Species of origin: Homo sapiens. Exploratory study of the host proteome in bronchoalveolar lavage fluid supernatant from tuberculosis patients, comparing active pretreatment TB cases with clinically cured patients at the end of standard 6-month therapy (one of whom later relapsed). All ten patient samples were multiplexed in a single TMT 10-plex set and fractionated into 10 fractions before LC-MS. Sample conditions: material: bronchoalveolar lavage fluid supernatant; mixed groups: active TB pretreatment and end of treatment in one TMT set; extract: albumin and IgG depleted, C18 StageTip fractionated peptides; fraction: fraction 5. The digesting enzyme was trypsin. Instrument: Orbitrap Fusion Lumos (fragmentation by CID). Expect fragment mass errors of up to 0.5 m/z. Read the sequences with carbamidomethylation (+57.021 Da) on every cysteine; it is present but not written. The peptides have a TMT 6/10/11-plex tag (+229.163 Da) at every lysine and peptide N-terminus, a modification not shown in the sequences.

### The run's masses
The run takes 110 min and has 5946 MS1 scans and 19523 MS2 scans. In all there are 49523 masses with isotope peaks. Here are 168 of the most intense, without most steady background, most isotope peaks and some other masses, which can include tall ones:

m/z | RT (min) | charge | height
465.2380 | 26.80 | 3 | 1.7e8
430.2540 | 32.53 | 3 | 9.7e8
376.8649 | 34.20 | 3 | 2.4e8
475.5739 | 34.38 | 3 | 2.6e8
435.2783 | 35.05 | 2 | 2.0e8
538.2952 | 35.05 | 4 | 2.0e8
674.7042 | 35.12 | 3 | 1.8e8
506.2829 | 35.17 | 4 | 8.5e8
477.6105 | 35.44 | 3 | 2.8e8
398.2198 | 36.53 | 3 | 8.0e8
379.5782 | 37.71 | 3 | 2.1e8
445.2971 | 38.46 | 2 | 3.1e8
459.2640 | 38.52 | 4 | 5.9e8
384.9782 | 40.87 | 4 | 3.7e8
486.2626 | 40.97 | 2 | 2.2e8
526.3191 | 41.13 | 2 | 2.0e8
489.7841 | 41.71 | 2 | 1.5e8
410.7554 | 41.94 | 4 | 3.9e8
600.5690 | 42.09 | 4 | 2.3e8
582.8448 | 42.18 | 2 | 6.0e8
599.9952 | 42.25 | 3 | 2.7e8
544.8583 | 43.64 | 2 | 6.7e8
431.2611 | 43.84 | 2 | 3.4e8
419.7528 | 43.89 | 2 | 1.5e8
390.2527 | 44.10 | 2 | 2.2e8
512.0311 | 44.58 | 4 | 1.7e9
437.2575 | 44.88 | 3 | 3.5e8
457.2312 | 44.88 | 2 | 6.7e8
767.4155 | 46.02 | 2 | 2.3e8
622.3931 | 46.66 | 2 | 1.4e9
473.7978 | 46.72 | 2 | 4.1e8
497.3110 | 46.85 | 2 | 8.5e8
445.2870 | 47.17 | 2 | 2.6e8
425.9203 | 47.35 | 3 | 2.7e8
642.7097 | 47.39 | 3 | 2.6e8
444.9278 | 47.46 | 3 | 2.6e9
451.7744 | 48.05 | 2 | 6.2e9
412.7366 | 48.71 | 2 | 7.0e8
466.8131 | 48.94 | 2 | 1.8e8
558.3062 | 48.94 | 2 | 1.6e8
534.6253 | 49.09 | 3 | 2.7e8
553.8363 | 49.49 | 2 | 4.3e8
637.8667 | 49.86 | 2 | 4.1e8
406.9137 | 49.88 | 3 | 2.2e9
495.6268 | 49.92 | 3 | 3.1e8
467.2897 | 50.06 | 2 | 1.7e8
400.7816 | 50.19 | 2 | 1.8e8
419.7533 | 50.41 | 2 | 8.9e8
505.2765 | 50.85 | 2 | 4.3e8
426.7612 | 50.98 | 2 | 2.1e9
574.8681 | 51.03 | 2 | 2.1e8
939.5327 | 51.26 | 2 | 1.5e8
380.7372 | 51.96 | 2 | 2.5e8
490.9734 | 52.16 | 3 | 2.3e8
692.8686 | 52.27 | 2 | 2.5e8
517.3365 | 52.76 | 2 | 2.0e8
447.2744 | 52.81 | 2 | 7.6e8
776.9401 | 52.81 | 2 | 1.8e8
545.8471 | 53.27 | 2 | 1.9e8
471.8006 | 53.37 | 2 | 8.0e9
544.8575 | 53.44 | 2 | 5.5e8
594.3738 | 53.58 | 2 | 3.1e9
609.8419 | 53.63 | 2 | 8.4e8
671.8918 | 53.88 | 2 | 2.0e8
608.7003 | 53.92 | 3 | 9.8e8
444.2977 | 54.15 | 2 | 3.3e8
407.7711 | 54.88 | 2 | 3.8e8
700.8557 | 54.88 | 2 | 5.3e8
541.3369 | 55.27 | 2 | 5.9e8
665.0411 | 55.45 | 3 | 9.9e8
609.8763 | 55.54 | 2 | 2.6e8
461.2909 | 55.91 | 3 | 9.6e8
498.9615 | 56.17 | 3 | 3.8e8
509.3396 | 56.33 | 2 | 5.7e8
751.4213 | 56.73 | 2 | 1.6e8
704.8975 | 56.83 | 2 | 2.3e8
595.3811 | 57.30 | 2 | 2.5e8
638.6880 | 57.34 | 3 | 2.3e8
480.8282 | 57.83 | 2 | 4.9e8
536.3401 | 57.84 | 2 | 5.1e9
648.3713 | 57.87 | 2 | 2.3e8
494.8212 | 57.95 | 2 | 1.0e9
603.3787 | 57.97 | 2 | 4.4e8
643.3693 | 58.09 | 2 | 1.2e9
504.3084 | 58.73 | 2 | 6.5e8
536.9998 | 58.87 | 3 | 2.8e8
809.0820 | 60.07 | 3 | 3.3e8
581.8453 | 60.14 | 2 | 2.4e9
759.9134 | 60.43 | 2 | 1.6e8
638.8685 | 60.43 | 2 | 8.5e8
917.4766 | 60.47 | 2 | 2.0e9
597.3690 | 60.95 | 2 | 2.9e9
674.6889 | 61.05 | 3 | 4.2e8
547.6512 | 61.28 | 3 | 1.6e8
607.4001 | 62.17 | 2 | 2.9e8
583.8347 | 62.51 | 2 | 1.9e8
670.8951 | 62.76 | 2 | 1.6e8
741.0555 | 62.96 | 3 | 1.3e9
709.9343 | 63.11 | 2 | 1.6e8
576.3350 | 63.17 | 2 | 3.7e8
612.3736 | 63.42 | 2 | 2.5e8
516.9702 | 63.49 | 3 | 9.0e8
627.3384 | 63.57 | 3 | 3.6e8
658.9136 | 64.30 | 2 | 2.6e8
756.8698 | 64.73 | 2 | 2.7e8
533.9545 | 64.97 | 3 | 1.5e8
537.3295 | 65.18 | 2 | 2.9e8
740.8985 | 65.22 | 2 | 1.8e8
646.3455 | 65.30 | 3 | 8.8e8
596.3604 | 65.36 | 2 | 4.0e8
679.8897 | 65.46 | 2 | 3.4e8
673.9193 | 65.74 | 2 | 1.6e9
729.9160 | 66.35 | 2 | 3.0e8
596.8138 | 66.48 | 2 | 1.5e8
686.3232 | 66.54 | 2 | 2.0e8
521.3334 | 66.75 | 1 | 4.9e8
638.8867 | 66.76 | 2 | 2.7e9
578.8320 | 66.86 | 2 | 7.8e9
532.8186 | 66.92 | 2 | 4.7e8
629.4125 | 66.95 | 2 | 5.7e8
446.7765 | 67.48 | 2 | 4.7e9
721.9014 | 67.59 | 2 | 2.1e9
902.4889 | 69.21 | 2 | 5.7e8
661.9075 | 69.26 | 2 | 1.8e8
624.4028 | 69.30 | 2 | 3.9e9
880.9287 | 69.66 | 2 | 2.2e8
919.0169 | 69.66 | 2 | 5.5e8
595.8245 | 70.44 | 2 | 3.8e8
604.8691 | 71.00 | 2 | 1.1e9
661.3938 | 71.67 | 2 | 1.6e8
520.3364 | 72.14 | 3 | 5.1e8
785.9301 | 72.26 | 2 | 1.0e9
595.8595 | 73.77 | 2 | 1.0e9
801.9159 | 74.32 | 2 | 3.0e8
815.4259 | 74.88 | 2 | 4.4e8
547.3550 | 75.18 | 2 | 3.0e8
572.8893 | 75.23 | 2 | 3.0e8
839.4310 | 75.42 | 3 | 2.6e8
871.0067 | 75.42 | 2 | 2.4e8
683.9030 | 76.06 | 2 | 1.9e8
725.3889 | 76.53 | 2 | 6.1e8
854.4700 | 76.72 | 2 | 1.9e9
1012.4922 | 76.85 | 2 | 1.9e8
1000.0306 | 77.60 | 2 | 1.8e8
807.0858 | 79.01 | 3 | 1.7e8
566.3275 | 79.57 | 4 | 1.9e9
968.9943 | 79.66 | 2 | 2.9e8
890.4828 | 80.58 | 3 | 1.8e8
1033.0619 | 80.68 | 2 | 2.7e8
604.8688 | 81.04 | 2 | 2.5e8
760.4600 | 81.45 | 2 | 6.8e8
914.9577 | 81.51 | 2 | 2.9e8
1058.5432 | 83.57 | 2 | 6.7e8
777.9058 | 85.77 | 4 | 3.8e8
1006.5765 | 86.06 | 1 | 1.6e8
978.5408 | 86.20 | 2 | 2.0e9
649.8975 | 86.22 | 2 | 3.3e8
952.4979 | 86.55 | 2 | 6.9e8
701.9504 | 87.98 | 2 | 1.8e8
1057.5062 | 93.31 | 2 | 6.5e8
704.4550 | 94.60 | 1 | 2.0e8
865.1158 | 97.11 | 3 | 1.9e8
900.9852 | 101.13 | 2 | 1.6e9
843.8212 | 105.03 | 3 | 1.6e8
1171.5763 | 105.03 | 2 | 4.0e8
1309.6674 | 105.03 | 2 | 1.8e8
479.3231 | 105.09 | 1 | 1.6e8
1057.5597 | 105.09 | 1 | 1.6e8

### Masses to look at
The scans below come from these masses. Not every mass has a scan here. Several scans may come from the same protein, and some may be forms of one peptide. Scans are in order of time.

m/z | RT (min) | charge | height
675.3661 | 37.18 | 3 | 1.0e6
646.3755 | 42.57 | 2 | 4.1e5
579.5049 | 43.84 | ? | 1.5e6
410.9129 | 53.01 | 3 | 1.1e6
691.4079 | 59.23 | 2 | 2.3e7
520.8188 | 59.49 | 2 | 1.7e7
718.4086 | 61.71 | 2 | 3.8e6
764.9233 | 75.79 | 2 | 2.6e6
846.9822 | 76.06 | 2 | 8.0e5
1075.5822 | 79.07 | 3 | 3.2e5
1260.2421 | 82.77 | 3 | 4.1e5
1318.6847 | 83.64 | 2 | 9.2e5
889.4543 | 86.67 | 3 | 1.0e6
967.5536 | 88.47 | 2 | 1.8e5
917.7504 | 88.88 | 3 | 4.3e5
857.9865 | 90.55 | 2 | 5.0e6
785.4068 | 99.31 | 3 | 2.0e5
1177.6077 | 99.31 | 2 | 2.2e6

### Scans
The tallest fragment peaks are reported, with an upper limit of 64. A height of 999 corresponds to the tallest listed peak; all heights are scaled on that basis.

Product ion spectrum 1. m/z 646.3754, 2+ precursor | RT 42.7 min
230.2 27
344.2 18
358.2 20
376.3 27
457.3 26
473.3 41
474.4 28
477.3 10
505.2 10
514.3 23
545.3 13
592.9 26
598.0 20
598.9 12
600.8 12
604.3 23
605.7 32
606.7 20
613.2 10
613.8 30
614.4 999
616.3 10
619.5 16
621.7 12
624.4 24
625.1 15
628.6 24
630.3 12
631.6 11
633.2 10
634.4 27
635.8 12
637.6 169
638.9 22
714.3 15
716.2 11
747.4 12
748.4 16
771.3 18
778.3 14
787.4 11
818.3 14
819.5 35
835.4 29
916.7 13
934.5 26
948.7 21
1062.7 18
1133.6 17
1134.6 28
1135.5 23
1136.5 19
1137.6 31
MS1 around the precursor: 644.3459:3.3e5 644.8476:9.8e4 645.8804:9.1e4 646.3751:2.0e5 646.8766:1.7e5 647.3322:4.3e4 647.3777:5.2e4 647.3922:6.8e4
Best match: QFQN[+0.9840]APK
Est. probability: 45%
Next best: QFQ[+0.9840]NAPK 30%; NLGPGM[+15.9949]TK 10%
Assignments, taking the likeliest candidate: 376.3: y1, 473.3: y2, 934.5: y6, 819.5: b5, 637.6: prec-18^2+

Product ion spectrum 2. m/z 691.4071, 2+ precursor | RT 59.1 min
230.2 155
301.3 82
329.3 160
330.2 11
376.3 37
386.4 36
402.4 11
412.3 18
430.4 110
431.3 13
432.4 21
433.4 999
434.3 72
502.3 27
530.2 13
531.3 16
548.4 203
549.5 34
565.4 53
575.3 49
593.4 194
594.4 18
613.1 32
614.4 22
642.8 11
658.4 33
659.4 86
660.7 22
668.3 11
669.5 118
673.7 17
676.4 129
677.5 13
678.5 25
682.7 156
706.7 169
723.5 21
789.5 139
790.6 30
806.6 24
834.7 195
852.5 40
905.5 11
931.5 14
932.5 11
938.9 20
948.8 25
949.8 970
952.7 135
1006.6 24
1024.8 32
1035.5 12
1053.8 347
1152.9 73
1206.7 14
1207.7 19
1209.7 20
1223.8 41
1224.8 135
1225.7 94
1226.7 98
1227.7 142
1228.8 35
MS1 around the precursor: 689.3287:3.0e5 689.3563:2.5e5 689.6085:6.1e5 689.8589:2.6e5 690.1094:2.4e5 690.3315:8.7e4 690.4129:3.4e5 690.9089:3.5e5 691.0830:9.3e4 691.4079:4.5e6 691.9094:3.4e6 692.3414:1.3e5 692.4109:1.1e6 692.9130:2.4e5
Best match: VTYLQN[+0.9840]GK
Est. probability: 99%
Next best: nothing close
Assignments: 376.3: y1, 433.4: y2, 548.4: y3, 676.4: y4, 789.5: y5, 952.7: y6, 1053.8: y7, 329.3: b1, 430.4: b2, 593.4: b3, 706.7: b4, 834.7: b5, 949.8: b6, 1006.6: b7, 659.4: y4-17, 575.3: b3-18, 301.3: a1, 565.4: a3, 678.5: a4, 806.6: a5, 682.7: prec-18^2+, 431.3: b2 isotope, 434.3: y2 isotope, 549.5: y3 isotope, 594.4: b3 isotope, 677.5: y4 isotope, 790.6: y5 isotope

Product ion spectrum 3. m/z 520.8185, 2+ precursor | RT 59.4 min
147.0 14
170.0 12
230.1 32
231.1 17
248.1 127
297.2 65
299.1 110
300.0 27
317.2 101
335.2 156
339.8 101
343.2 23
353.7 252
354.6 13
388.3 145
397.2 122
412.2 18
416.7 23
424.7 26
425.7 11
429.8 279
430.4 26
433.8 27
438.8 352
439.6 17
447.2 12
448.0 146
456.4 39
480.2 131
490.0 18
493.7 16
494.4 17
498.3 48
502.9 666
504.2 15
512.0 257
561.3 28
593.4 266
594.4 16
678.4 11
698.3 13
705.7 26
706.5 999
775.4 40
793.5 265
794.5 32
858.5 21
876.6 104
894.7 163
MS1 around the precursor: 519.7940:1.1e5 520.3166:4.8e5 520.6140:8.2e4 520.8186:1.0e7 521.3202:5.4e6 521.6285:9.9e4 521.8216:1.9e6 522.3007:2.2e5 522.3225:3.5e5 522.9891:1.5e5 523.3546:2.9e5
Best match: IHLISTQ
Est. probability: 99%
Next best: nothing close
Assignments: 248.1: y2, 335.2: y3, 561.3: y5, 343.2: b1, 480.2: b2, 593.4: b3, 706.5: b4, 353.7: b4^2+, 793.5: b5, 397.2: b5^2+, 894.7: b6, 448.0: b6^2+, 230.1: y2-18, 317.2: y3-18, 775.4: b5-18, 876.6: b6-18, 438.8: b6-18^2+, 512.0: prec-18^2+, 594.4: b3 isotope, 794.5: b5 isotope

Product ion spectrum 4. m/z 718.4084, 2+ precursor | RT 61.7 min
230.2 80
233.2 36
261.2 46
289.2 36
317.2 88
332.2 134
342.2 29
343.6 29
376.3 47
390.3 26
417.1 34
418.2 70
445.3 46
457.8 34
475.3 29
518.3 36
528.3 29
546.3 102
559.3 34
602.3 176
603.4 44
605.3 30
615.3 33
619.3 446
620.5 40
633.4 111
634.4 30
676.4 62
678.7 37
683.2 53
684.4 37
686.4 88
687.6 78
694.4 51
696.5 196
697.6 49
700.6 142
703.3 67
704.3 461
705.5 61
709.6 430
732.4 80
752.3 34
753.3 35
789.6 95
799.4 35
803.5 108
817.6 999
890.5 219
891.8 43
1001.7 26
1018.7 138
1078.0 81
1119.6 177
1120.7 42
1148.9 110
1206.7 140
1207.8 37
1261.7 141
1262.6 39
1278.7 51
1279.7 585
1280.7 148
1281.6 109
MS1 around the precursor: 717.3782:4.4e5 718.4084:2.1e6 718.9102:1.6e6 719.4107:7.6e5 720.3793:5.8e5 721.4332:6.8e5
Best match: STQSAIPYALR
Est. probability: 99%
Next best: nothing close
Assignments: 619.3: y5, 732.4: y6, 803.5: y7, 890.5: y8, 1018.7: y9, 1119.6: y10, 317.2: b1, 418.2: b2, 546.3: b3, 633.4: b4, 704.3: b5, 817.6: b6, 1261.7: b10, 342.2: y3-17, 602.3: y5-17, 528.3: b3-18, 615.3: b4-18, 686.4: b5-18, 799.4: b6-18, 289.2: a1, 390.3: a2, 518.3: a3, 605.3: a4, 676.4: a5, 709.6: prec-18^2+, 603.4: y5-17 isotope, 620.5: y5 isotope, 634.4: b4 isotope, 705.5: b5 isotope, 1262.6: b10 isotope

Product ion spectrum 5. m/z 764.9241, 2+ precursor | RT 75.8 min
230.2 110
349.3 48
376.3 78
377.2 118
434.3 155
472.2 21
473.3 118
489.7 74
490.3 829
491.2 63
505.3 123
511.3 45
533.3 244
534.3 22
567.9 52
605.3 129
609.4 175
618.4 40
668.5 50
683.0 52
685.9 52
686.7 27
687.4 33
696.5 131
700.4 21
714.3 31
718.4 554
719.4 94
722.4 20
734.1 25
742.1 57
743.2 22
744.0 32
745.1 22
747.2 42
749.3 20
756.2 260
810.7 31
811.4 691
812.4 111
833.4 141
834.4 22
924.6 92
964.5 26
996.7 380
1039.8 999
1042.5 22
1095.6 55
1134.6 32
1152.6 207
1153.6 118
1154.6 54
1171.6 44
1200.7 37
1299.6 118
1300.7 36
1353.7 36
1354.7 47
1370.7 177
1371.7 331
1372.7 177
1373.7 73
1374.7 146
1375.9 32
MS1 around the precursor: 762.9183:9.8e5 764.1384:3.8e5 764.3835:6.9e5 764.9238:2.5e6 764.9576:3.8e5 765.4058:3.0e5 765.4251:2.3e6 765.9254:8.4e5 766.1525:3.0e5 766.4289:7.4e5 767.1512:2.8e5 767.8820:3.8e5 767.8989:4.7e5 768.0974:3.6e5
Best match: FGVYDIDNK
Est. probability: 99%
Next best: nothing close
Assignments: 376.3: y1, 490.3: y2, 605.3: y3, 718.4: y4, 833.4: y5, 996.7: y6, 1095.6: y7, 1152.6: y8, 377.2: b1, 434.3: b2, 533.3: b3, 696.5: b4, 811.4: b5, 924.6: b6, 1153.6: b8, 472.2: y2-18, 473.3: y2-17, 700.4: y4-18, 1134.6: y8-18, 349.3: a1, 505.3: a3, 756.2: prec-18^2+, 491.2: y2 isotope, 534.3: b3 isotope, 719.4: y4 isotope, 812.4: b5 isotope, 834.4: y5 isotope, 1154.6: b8 isotope

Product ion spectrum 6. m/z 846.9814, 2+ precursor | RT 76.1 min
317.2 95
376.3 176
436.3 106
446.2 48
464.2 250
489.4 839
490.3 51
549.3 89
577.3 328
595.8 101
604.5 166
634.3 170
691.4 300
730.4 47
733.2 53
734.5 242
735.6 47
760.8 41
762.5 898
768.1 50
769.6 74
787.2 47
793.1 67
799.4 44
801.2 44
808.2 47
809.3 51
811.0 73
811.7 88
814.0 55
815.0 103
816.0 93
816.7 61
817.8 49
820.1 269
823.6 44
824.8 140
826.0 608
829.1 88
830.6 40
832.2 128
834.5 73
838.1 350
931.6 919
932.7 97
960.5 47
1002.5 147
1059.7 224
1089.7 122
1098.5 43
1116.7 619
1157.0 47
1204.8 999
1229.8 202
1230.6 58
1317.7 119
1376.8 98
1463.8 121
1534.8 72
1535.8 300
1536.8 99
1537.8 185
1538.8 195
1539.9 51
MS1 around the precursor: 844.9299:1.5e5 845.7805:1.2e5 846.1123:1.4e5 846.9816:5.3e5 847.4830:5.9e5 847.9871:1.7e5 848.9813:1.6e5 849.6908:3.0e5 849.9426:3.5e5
Best match: SFLGGAPTEDLK
Est. probability: 99%
Next best: nothing close
Assignments: 376.3: y1, 489.4: y2, 604.5: y3, 733.2: y4, 834.5: y5, 931.6: y6, 1002.5: y7, 1059.7: y8, 1116.7: y9, 1229.8: y10, 1376.8: y11, 317.2: b1, 464.2: b2, 577.3: b3, 634.3: b4, 691.4: b5, 762.5: b6, 960.5: b8, 1089.7: b9, 1204.8: b10, 1317.7: b11, 1098.5: y9-18, 446.2: b2-18, 436.3: a2, 549.3: a3, 734.5: a6, 838.1: prec-18^2+, 490.3: y2 isotope, 932.7: y6 isotope, 1230.6: y10 isotope

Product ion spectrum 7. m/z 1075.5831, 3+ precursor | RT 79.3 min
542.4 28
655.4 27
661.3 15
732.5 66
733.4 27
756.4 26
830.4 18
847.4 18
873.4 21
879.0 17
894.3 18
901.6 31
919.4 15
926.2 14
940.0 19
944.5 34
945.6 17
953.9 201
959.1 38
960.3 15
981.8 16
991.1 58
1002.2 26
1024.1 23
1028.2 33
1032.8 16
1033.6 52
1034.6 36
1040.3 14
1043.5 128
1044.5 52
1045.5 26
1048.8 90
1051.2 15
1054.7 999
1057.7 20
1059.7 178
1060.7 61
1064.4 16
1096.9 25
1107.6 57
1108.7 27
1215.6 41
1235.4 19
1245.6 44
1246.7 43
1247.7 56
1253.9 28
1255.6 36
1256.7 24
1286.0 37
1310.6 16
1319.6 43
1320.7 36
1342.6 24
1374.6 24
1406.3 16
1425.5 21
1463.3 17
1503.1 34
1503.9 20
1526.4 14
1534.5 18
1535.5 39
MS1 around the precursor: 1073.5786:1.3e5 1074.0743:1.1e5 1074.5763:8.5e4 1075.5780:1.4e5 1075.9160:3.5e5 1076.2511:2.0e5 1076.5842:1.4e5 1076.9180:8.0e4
Best match: AIQLTYNPDESSKPN[+0.9840]M[+15.9949]IDAATLK
Est. probability: 98%
Next best: nothing close
Assignments: 732.5: y5, 1107.6: y8, 1319.6: y10, 542.4: b3, 655.4: b4, 756.4: b5, 1033.6: b7, 1245.6: b9, 1374.6: b10, 953.9: b13^2+, 1002.2: b14^2+, 1059.7: b15^2+, 944.5: b13-18^2+, 733.4: y5 isotope, 1034.6: b7 isotope, 1108.7: y8 isotope, 1246.7: b9 isotope, 1320.7: y10 isotope

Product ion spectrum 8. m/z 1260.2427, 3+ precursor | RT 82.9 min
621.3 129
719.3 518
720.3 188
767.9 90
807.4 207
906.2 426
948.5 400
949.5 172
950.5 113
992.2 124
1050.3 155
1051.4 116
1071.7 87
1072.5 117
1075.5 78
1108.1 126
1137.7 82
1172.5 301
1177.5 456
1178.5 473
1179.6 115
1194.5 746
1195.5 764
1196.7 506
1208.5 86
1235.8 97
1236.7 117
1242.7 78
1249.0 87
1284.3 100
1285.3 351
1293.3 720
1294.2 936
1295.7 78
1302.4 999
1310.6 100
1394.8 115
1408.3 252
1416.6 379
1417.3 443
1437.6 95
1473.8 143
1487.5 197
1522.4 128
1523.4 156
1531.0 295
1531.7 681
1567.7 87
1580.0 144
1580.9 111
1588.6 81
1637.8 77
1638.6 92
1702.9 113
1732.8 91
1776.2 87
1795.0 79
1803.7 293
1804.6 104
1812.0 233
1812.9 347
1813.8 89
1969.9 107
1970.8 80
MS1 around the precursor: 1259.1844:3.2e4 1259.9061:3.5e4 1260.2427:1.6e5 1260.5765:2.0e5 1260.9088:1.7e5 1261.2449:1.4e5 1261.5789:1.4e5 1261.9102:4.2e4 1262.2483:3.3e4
Best match: STWDNDNDKFEGNCAEQDGSGWWMNK
Est. probability: 99%
Next best: nothing close
Assignments: 621.3: y3, 807.4: y4, 1137.7: y7, 1194.5: y8, 1437.6: y10, 1637.8: y12, 1416.6: y20^2+, 1473.8: y21^2+, 1531.0: y22^2+, 1588.6: y23^2+, 719.3: b4, 948.5: b6, 1177.5: b8, 767.9: b9^2+, 1071.7: b14^2+, 1235.8: b17^2+, 1293.3: b18^2+, 906.2: b11^2+ or y19^3+, 720.3: b4 isotope, 949.5: b6 isotope, 1638.6: y12 isotope

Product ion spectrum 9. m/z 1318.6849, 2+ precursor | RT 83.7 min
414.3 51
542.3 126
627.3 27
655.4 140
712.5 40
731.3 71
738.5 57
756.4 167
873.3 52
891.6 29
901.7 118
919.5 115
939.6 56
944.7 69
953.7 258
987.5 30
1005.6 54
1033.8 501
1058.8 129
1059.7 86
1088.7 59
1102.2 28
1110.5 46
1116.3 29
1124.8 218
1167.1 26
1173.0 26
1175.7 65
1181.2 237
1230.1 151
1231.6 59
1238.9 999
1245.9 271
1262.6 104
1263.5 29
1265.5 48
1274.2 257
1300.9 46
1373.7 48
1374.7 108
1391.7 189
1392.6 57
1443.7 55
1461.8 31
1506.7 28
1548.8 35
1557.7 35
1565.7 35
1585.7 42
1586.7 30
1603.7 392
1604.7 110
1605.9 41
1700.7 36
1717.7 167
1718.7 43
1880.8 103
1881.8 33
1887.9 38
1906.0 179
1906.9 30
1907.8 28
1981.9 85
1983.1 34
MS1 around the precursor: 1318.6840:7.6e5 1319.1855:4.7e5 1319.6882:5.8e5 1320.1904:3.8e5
Against scan 7, the neutral mass is about 588.37 Da lighter. Shared peaks include that scan's b3, b4, b5, b7, b10 and b13^2+. Moved by the same mass: that scan's y10 to 731.3 (y7 here).
Best match: AIQLTYNPDESSKPNMIDAA
Est. probability: 99%
Next best: nothing close
Assignments: 731.3: y7, 1088.7: y8, 1175.7: y9, 1262.6: y10, 1391.7: y11, 1506.7: y12, 1603.7: y13, 1717.7: y14, 1880.8: y15, 1981.9: y16, 414.3: b2, 542.3: b3, 655.4: b4, 756.4: b5, 919.5: b6, 1033.8: b7, 1374.7: b10, 1461.8: b11, 1548.8: b12, 1906.0: b13, 953.7: b13^2+, 1124.8: b16^2+, 1181.2: b17^2+, 1238.9: b18^2+, 1274.2: b19^2+, 1373.7: y11-18, 1585.7: y13-18, 1700.7: y14-17, 738.5: b5-18, 1443.7: b11-18, 1887.9: b13-18, 627.3: a4, 891.6: a6, 1005.6: a7, 1263.5: y10 isotope, 1392.6: y11 isotope, 1604.7: y13 isotope, 1718.7: y14 isotope, 1881.8: y15 isotope, 1906.9: b13 isotope, 1983.1: y16 isotope

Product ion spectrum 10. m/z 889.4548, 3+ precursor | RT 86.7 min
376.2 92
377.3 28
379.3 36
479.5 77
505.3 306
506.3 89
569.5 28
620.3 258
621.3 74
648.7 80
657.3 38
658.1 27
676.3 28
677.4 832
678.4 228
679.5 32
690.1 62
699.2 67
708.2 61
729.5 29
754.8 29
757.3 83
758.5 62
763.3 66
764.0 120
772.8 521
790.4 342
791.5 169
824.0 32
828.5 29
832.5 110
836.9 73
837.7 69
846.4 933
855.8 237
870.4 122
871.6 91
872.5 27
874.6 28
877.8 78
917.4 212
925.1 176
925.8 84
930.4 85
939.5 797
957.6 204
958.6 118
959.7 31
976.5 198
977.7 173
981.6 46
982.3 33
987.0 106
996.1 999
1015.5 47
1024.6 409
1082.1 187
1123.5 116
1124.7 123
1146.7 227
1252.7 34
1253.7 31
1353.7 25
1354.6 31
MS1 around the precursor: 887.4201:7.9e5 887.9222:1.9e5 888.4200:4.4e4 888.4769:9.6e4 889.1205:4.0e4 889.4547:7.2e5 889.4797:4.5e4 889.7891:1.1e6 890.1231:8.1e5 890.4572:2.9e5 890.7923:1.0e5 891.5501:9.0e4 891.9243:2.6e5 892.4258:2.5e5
Best match: EGFGHLSPTGTTEFWLGN[+0.9840]EK
Est. probability: 75%
Next best: nothing close
Assignments: 376.2: y1, 505.3: y2, 677.4: y4, 790.4: y5, 976.5: y6, 1123.5: y7, 1252.7: y8, 1353.7: y9, 855.8: y13^2+, 757.3: b5, 379.3: b5^2+, 870.4: b6, 957.6: b7, 657.3: b11^2+, 772.8: b13^2+, 846.4: b14^2+, 836.9: b14-18^2+, 620.3: y3 or b4, 987.0: b16-18^2+ or b16-17^2+, 377.3: y1 isotope, 506.3: y2 isotope, 678.4: y4 isotope, 791.5: y5 isotope, 958.6: b7 isotope, 1253.7: y8 isotope

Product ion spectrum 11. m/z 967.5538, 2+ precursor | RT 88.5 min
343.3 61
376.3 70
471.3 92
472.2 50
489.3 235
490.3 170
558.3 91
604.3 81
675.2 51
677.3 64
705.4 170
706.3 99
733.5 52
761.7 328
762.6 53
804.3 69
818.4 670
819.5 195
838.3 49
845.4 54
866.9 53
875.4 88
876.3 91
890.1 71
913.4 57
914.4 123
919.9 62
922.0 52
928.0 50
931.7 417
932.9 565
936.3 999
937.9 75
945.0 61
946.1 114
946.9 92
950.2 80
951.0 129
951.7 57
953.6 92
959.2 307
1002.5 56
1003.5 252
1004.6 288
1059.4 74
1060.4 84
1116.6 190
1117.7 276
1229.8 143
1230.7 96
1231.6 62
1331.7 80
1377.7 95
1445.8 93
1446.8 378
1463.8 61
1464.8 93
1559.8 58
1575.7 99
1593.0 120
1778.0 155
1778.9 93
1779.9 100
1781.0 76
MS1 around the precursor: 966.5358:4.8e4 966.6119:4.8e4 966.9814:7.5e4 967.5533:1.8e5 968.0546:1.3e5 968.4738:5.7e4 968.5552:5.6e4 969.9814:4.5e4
Relative to scan 6, this peptide measures about 241.14 Da heavier. Shared peaks include that scan's y2, y3, y4, y6, y7, y8, y9 and y10. Shifted by that mass: that scan's b1 to 558.3 (b3 here), b2 to 705.4 (b4 here), b3 to 818.4 (b5 here), b4 to 875.4 (b6 here), b6 to 1003.5 (b8 here).
Best match: IQSFLGGAPTEDLK
Est. probability: 99%
Next best: nothing close
Assignments: 376.3: y1, 489.3: y2, 604.3: y3, 733.5: y4, 931.7: y6, 1002.5: y7, 1059.4: y8, 1116.6: y9, 1229.8: y10, 1463.8: y12, 343.3: b1, 471.3: b2, 558.3: b3, 705.4: b4, 818.4: b5, 875.4: b6, 1003.5: b8, 1445.8: b12, 913.4: y6-18, 1446.8: y12-17, 677.3: a4, 914.4: y6-17 or b7-18, 706.3: b4 isotope, 819.5: b5 isotope, 1230.7: y10 isotope

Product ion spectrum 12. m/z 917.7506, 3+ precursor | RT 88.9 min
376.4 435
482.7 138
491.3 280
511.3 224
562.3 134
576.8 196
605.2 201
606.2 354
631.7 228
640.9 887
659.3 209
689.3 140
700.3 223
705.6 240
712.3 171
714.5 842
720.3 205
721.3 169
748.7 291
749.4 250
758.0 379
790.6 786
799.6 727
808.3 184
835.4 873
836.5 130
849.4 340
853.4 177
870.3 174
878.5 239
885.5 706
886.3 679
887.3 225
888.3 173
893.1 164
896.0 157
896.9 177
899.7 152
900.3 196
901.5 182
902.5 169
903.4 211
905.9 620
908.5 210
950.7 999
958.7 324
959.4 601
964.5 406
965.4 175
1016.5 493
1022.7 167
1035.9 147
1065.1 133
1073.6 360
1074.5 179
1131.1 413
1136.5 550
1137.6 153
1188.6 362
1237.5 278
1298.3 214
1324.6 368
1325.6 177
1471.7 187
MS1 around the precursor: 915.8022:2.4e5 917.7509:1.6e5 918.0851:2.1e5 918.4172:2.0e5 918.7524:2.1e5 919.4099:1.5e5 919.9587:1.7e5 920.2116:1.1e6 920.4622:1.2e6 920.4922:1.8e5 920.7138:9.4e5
Best match: FFTSHN[+0.9840]GMQFSTWDN[+0.9840]DNDK
Est. probability: 55%
Next best: FFTSHN[+0.9840]GMQFSTWDNDN[+0.9840]DK 40%
Assignments, taking the likeliest candidate: 376.4: y1, 491.3: y2, 605.2: y3, 720.3: y4, 835.4: y5, 1136.5: y7, 1237.5: y8, 1324.6: y9, 1471.7: y10, 712.3: b4, 849.4: b5, 964.5: b6, 482.7: b6^2+, 511.3: b7^2+, 576.8: b8^2+, 640.9: b9^2+, 714.5: b10^2+, 758.0: b11^2+, 808.3: b12^2+, 959.4: b14^2+, 1016.5: b15^2+, 1131.1: b17^2+, 1065.1: b16-18^2+, 836.5: y5 isotope, 965.4: b6 isotope, 1137.6: y7 isotope, 1325.6: y9 isotope

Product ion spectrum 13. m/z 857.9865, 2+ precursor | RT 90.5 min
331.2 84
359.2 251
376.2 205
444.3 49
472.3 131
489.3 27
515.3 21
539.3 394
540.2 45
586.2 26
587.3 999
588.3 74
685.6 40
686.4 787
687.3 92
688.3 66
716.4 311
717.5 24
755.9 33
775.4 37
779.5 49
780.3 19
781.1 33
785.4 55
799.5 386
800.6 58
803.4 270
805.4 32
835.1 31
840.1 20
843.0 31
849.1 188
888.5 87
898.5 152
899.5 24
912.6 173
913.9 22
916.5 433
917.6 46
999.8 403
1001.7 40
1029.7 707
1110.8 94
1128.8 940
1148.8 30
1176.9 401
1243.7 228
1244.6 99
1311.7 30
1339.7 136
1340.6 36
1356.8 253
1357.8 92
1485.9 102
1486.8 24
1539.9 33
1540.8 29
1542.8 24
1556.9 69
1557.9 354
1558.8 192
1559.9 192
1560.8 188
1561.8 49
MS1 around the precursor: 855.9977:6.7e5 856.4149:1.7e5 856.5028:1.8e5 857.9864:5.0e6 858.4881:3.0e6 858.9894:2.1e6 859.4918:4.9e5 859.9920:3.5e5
Best match: EIDESLIFYK
Est. probability: 99%
Next best: nothing close
Assignments: 376.2: y1, 539.3: y2, 686.4: y3, 799.5: y4, 912.6: y5, 999.8: y6, 1128.8: y7, 1243.7: y8, 1356.8: y9, 359.2: b1, 472.3: b2, 587.3: b3, 716.4: b4, 803.4: b5, 916.5: b6, 1029.7: b7, 1339.7: b9, 785.4: b5-18, 898.5: b6-18, 331.2: a1, 444.3: a2, 775.4: a5, 888.5: a6, 1001.7: a7, 1148.8: a8, 1311.7: a9, 849.1: prec-18^2+, 540.2: y2 isotope, 588.3: b3 isotope, 687.3: y3 isotope, 717.5: b4 isotope, 800.6: y4 isotope, 917.6: b6 isotope, 1244.6: y8 isotope, 1340.6: b9 isotope, 1357.8: y9 isotope

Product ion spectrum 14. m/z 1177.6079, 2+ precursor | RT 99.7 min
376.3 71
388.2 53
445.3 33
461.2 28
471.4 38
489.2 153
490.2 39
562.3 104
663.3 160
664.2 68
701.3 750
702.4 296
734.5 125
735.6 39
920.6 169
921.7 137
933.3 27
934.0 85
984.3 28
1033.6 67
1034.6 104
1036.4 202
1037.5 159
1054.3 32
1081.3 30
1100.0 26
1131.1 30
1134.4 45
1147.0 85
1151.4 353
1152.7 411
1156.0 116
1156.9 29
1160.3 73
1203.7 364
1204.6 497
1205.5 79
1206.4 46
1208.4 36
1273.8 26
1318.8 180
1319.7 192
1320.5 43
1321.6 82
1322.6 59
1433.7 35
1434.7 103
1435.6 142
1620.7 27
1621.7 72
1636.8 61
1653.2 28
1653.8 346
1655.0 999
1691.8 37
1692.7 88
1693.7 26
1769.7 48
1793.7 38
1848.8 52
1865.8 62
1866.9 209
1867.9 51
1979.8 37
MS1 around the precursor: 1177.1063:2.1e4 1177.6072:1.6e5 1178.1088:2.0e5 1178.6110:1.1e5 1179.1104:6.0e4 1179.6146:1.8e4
Best match: ASTPN[+0.9840]GYDN[+0.9840]GIIWATWK
Est. probability: 98%
Next best: nothing close
Assignments: 376.3: y1, 562.3: y2, 663.3: y3, 734.5: y4, 920.6: y5, 1033.6: y6, 1203.7: y8, 1318.8: y9, 1433.7: y10, 1653.8: y12, 1865.8: y14, 388.2: b2, 489.2: b3, 701.3: b5, 1036.4: b8, 1151.4: b9, 1208.4: b10, 1321.6: b11, 1434.7: b12, 1620.7: b13, 1691.8: b14, 1636.8: y12-17, 1848.8: y14-17, 471.4: b3-18, 1134.4: b9-17, 461.2: a3, 490.2: b3 isotope, 664.2: y3 isotope, 702.4: b5 isotope, 735.6: y4 isotope, 1037.5: b8 isotope, 1322.6: b11 isotope

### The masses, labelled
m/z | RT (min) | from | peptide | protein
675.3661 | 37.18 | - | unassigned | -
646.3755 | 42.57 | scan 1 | QFQN[+0.9840]APK (only a guess) | CPNE3, if the peptide is right
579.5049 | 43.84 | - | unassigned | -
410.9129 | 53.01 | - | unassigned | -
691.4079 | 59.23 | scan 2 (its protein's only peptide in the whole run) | VTYLQN[+0.9840]GK | FCGR3B (or a close relative) (rests on one peptide)
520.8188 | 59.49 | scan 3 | IHLISTQ | FGG
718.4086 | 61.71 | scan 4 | STQSAIPYALR | FGG
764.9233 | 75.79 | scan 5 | FGVYDIDNK | CPNE3
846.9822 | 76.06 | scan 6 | SFLGGAPTEDLK | MSLN
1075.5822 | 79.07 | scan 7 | AIQLTYNPDESSKPN[+0.9840]M[+15.9949]IDAATLK | FGG
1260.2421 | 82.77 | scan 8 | STWDNDNDKFEGNCAEQDGSGWWMNK | FGG
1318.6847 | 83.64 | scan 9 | AIQLTYNPDESSKPNMIDAA | FGG
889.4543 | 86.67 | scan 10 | EGFGHLSPTGTTEFWLGN[+0.9840]EK (uncertain) | FGG, if the peptide is right
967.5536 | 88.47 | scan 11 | IQSFLGGAPTEDLK | MSLN
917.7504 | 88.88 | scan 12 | FFTSHN[+0.9840]GMQFSTWDN[+0.9840]DNDK (site uncertain) | FGG
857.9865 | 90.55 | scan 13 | EIDESLIFYK | MSLN
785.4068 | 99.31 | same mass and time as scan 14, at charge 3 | ASTPN[+0.9840]GYDN[+0.9840]GIIWATWK | FGG
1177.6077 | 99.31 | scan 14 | ASTPN[+0.9840]GYDN[+0.9840]GIIWATWK | FGG

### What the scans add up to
- Scans 3, 4, 7, 8, 9, 12 and 14: 7 peptides of Fibrinogen gamma chain (FGG, P02679). These scans cover residues 89-111, 259-273, 329-364 and 383-399 of its 453 residues. Scan 10 may belong here too.
- Scans 6, 11 and 13: 3 peptides of Mesothelin (MSLN, Q13421). These scans cover residues 310-319 and 504-517 of its 630 residues.